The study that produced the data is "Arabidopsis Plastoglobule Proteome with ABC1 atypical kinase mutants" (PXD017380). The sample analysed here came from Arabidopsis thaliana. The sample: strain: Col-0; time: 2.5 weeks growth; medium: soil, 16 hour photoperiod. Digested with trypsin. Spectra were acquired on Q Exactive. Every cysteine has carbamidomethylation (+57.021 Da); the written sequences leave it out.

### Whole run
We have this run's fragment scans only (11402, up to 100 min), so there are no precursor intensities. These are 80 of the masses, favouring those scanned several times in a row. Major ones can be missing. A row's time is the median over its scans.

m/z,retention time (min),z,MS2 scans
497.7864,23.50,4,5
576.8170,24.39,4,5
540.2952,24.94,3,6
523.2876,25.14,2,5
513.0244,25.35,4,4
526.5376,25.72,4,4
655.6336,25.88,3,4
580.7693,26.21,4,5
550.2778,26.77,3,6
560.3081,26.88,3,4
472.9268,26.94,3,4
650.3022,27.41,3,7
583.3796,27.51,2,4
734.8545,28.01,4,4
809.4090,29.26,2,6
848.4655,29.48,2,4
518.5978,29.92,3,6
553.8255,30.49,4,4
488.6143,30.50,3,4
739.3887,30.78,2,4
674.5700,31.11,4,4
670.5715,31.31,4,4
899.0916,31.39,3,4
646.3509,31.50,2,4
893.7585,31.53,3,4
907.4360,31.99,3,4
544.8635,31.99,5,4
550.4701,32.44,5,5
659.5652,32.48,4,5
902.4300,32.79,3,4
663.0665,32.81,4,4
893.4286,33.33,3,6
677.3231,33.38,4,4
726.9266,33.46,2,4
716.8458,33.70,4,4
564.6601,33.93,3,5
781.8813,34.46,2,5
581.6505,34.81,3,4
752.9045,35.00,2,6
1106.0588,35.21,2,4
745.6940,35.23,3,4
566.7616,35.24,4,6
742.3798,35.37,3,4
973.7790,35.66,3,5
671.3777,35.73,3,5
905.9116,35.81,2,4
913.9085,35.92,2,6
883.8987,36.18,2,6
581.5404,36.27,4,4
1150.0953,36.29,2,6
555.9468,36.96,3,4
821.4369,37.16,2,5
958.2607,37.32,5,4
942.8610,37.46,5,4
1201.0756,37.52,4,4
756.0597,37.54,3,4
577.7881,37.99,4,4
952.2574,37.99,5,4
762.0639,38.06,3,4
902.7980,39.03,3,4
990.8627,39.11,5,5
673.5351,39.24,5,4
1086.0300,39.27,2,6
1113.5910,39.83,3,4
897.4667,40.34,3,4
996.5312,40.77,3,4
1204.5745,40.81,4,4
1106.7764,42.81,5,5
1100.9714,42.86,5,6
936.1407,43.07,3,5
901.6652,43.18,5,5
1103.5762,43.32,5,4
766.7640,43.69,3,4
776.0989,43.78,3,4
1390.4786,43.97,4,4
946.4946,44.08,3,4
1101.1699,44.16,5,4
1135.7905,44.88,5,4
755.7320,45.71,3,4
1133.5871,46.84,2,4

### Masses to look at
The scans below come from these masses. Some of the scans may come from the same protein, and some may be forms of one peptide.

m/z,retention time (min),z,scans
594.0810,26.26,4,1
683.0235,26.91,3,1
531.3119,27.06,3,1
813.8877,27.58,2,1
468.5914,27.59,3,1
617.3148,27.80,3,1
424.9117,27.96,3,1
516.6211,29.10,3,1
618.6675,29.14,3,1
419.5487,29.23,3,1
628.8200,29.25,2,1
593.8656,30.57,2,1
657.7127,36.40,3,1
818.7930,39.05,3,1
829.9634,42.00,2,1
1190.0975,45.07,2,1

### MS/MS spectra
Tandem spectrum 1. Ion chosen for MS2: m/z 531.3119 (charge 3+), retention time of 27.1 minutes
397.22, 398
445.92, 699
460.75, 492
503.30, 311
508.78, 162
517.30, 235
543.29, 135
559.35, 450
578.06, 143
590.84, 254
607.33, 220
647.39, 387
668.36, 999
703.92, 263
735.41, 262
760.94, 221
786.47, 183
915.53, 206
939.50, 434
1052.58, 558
Annotation:
559.35 → y5
786.47 → y7 +NI
1052.58 → y9 +HE
590.84 → y10^2+ +K
647.39 → y11^2+ +I
703.92 → y12^2+ +L
760.94 → y13^2+ +N
460.75 → b8^2+
517.30 → b9^2+ +I
508.78 → b9-17^2+
Possible peptides:
#1 ANLIKHENIIIDAK | 0.99

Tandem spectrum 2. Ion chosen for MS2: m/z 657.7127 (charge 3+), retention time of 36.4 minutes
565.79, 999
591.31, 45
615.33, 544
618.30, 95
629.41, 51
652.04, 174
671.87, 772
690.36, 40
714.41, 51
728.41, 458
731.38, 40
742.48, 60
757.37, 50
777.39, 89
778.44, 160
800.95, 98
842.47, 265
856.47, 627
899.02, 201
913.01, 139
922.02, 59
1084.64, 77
Annotation:
742.48 → y6
1084.64 → y10
565.79 → b11^2+
615.33 → b12^2+ +V
671.87 → b13^2+ +I
728.41 → b14^2+ +L
856.47 → b16^2+ +QQ
913.01 → b17^2+ +L
757.37 → b7-17
652.04 → precursor-17^3+
Possible peptides:
#1 RRAEGGFLGADVILQQLK | 0.90

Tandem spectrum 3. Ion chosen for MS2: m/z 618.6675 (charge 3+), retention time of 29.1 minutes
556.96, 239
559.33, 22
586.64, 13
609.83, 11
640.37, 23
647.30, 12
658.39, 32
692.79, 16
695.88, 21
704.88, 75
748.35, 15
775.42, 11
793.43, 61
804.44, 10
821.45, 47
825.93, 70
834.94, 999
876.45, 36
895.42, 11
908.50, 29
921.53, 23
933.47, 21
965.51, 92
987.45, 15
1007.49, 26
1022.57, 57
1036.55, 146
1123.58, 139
Annotation:
793.43 → y7
921.53 → y8 +K
1022.57 → y9 +T
640.37 → y12^2+ +GSI
704.88 → y13^2+ +E
834.94 → y15^2+ +PY
556.96 → y15^3+
933.47 → b9
775.42 → y7-18
559.33 → y10-18^2+
695.88 → y13-18^2+
825.93 → y15-18^2+
647.30 → internal-PYEGSI
Possible peptides:
#1 GKPYEGSITKMPFVATK | 0.90

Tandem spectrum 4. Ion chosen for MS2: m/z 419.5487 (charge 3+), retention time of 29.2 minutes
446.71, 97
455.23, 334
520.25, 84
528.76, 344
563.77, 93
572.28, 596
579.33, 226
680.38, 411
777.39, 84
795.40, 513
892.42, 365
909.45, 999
Annotation:
579.33 → y4
680.38 → y5 +T
795.40 → y6 +D
909.45 → y7 +N
455.23 → y7^2+
528.76 → y8^2+ +F
572.28 → y9^2+ +S
892.42 → y7-17
446.71 → y7-17^2+
520.25 → y8-17^2+
563.77 → y9-17^2+
Possible peptides:
#1 ISFNDTFKER | 0.99

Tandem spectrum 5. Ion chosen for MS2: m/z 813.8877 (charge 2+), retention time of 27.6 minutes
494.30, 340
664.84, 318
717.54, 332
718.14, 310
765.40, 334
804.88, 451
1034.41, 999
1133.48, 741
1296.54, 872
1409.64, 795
Annotation:
494.30 → y4
1034.41 → b9
1133.48 → b10 +V
1296.54 → b11 +Y
804.88 → precursor-18^2+
Possible peptides:
#1 (+42.01)-SSDSSREENVYLAK | 0.90

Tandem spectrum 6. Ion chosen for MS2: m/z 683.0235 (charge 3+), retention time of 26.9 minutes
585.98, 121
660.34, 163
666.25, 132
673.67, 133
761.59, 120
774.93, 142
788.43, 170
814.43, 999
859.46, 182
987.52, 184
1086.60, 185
Annotation:
660.34 → y5
788.43 → y6 +K
859.46 → y7 +A
987.52 → y8 +Q
1086.60 → y9 +V
814.43 → y14^2+
585.98 → y15^3+ +K
Possible peptides:
#1 FSGKPTEDVVQAKENELR | 0.90

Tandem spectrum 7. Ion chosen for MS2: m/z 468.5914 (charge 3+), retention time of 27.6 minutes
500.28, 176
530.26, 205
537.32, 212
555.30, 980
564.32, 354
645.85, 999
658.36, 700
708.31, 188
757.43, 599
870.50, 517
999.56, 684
Annotation:
530.26 → y4
658.36 → y5 +K
757.43 → y6 +V
870.50 → y7 +L
999.56 → y8 +E
500.28 → y8^2+
564.32 → y9^2+ +Q
645.85 → y10^2+ +Y
555.30 → y9-18^2+
Possible peptides:
#1 LYQELVKEEPR | 0.99

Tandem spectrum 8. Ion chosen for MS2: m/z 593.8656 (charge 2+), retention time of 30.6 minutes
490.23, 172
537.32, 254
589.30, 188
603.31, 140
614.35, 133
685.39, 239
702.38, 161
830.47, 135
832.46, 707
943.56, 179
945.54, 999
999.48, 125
Annotation:
614.35 → y6
685.39 → y7 +A
832.46 → y8 +F
945.54 → y9 +I
537.32 → y10^2+ +K
943.56 → b9
Possible peptides:
#1 IKIFAGDVVPK | 0.99

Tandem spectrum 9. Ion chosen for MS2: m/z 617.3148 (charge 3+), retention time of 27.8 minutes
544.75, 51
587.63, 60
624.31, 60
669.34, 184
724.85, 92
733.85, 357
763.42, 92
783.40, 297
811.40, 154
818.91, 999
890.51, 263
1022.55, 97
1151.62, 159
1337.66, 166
Annotation:
763.42 → y7
1022.55 → y9 +MK
1151.62 → y10 +E
1337.66 → y12 +GE
669.34 → y12^2+
733.85 → y13^2+ +E
783.40 → y14^2+ +V
818.91 → y15^2+ +A
724.85 → y13-18^2+
Possible peptides:
#1 NVAVEGEEMKTTESVVK | 0.90

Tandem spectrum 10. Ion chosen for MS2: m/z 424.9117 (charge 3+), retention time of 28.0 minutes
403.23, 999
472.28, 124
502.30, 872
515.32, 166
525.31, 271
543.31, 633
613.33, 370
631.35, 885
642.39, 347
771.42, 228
Annotation:
403.23 → y3 +IDR
502.30 → y4 +V
631.35 → y5 +E
472.28 → b4
543.31 → b5 +A
642.39 → b6 +V
771.42 → b7 +E
613.33 → y5-18
525.31 → b5-18
515.32 → a5
Possible peptides:
#1 KLTEAVEVIDR | 0.99

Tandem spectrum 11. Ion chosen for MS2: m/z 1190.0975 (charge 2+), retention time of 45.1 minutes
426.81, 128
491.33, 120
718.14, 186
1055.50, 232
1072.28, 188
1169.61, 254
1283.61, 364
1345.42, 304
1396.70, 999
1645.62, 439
Annotation:
1055.50 → y9
1283.61 → y11 +DI
1396.70 → y12 +L
Possible peptides:
#1 LYFGNFQILDINGSTCFLTR | 0.60

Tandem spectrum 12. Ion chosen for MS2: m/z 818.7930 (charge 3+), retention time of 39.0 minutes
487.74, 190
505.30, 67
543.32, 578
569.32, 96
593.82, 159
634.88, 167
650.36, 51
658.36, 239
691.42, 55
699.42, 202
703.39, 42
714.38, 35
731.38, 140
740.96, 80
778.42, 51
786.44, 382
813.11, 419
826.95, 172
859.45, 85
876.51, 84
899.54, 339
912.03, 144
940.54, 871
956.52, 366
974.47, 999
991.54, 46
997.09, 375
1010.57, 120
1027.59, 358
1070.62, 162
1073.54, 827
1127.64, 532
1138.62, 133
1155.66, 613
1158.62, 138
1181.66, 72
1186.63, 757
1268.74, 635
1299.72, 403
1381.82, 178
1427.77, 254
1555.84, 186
Annotation:
543.32 → y5
658.36 → y6 +D
786.44 → y7 +K
899.54 → y8 +L
1027.59 → y9 +Q
1155.66 → y10 +Q
1268.74 → y11 +L
634.88 → y11^2+
1381.82 → y12 +I
691.42 → y12^2+
740.96 → y13^2+ +V
731.38 → b7
859.45 → b9 +GA
974.47 → b10 +D
487.74 → b10^2+
1073.54 → b11 +V
1186.63 → b12 +I
593.82 → b12^2+
1299.72 → b13 +L
650.36 → b13^2+
1427.77 → b14 +Q
714.38 → b14^2+
1555.84 → b15 +Q
778.42 → b15^2+
956.52 → b18^2+ +LKD
1010.57 → y9-17
505.30 → y9-18^2+
1138.62 → y10-17
569.32 → y10-18^2+
703.39 → a7
813.11 → precursor-17^3+
Possible peptides:
#1 RAEGGFLGADVILQQLKDGPTIR | 0.99

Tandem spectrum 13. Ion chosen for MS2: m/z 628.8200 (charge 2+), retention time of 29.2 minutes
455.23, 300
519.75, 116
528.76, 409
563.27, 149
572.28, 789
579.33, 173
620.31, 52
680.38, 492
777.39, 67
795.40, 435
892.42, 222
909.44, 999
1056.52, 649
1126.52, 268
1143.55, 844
Same neutral mass as scan 4, in a different charge state and at about the same time. The peaks in common include that scan's y4, y5, y6, y7, y7^2+, y8^2+ and y9^2+.
Annotation:
579.33 → y4
680.38 → y5 +T
795.40 → y6 +D
909.44 → y7 +N
455.23 → y7^2+
1056.52 → y8 +F
528.76 → y8^2+
1143.55 → y9 +S
572.28 → y9^2+
777.39 → y6-18
892.42 → y7-17
519.75 → y8-18^2+
1126.52 → y9-17
563.27 → y9-18^2+
620.31 → precursor-17^2+
Possible peptides:
#1 ISFNDTFKER | 0.99

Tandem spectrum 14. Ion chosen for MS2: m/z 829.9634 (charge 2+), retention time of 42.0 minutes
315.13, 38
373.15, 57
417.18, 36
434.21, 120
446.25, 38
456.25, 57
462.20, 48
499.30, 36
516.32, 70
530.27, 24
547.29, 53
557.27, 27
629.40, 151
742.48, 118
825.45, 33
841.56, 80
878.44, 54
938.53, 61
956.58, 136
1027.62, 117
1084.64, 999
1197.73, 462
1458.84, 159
Annotation:
516.32 → y4
629.40 → y5 +L
742.48 → y6 +I
841.56 → y7 +V
956.58 → y8 +D
1027.62 → y9 +A
1084.64 → y10 +G
1197.73 → y11 +L
1458.84 → y14 +GGF
315.13 → b4
462.20 → b5 +F
557.27 → b6-18
434.21 → a5
Possible peptides:
#1 AEGGFLGADVILQQLK | 0.99

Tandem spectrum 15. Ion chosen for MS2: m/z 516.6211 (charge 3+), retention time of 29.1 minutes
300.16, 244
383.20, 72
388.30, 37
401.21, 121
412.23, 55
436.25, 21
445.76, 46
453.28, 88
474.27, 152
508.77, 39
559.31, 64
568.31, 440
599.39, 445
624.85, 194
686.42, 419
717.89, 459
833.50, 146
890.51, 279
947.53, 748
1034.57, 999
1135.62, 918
Annotation:
388.30 → y3 +LKK
599.39 → y5 +PN
686.42 → y6 +S
833.50 → y7 +F
890.51 → y8 +G
445.76 → y8^2+
947.53 → y9 +G
474.27 → y9^2+
1034.57 → y10 +S
1135.62 → y11 +T
568.31 → y11^2+
624.85 → y12^2+ +I
717.89 → y14^2+ +GE
300.16 → b3 +IGE
559.31 → y11-18^2+
453.28 → internal-PNLK
Possible peptides:
#1 IGEITSGGFSPNLKK | 0.99

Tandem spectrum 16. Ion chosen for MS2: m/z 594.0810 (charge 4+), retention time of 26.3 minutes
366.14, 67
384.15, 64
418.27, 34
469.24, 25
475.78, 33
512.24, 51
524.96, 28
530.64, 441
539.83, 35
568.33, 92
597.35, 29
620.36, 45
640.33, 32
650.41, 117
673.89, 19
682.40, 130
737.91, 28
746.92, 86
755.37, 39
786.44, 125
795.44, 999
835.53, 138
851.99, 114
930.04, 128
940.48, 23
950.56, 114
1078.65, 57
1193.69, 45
Annotation: none made
Possible peptides: unidentified

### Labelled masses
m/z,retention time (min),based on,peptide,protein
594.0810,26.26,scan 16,not assigned,-
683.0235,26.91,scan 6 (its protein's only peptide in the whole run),FSGKPTEDVVQAKENELR,HBP5 (rests on one peptide)
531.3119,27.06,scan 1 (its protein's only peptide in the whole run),ANLIKHENIIIDAK,At2g19940 (rests on one peptide)
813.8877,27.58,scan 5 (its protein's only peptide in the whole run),(+42.01)-SSDSSREENVYLAK,GRF5 (rests on one peptide)
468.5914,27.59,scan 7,LYQELVKEEPR,Uncharacterized protein (A0A384KTJ9)
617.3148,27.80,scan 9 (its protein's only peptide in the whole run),NVAVEGEEMKTTESVVK,LIL3.1 (rests on one peptide)
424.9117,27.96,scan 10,KLTEAVEVIDR,Uncharacterized protein (A0A384KTJ9)
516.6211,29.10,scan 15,IGEITSGGFSPNLKK,GDCST
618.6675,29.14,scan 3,GKPYEGSITKMPFVATK,GDCST
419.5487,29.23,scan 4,ISFNDTFKER,CBBY
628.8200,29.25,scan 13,ISFNDTFKER,CBBY
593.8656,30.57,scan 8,IKIFAGDVVPK,CBBY
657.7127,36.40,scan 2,RRAEGGFLGADVILQQLK,GDCST
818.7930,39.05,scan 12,RAEGGFLGADVILQQLKDGPTIR,GDCST
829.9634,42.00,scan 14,AEGGFLGADVILQQLK,GDCST
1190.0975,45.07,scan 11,LYFGNFQILDINGSTCFLTR (uncertain),"GDCST, if the peptide is right"

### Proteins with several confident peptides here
- Scans 2, 3, 12, 14 and 15: 5 peptides of Aminomethyltransferase, mitochondrial (GDCST, O65396). These scans cover residues 301-324, 349-363 and 387-403 of its 408 residues. Scan 11 may belong here too.
- Scans 4, 8 and 13: 2 peptides of CBBY-like protein (CBBY, Q94K71). These scans cover residues 97-106 and 221-231 of its 319 residues.
- Scans 7 and 10: 2 peptides of Uncharacterized protein (At3g53560, A0A384KTJ9). These scans cover residues 193-203 and 309-319 of its 388 residues.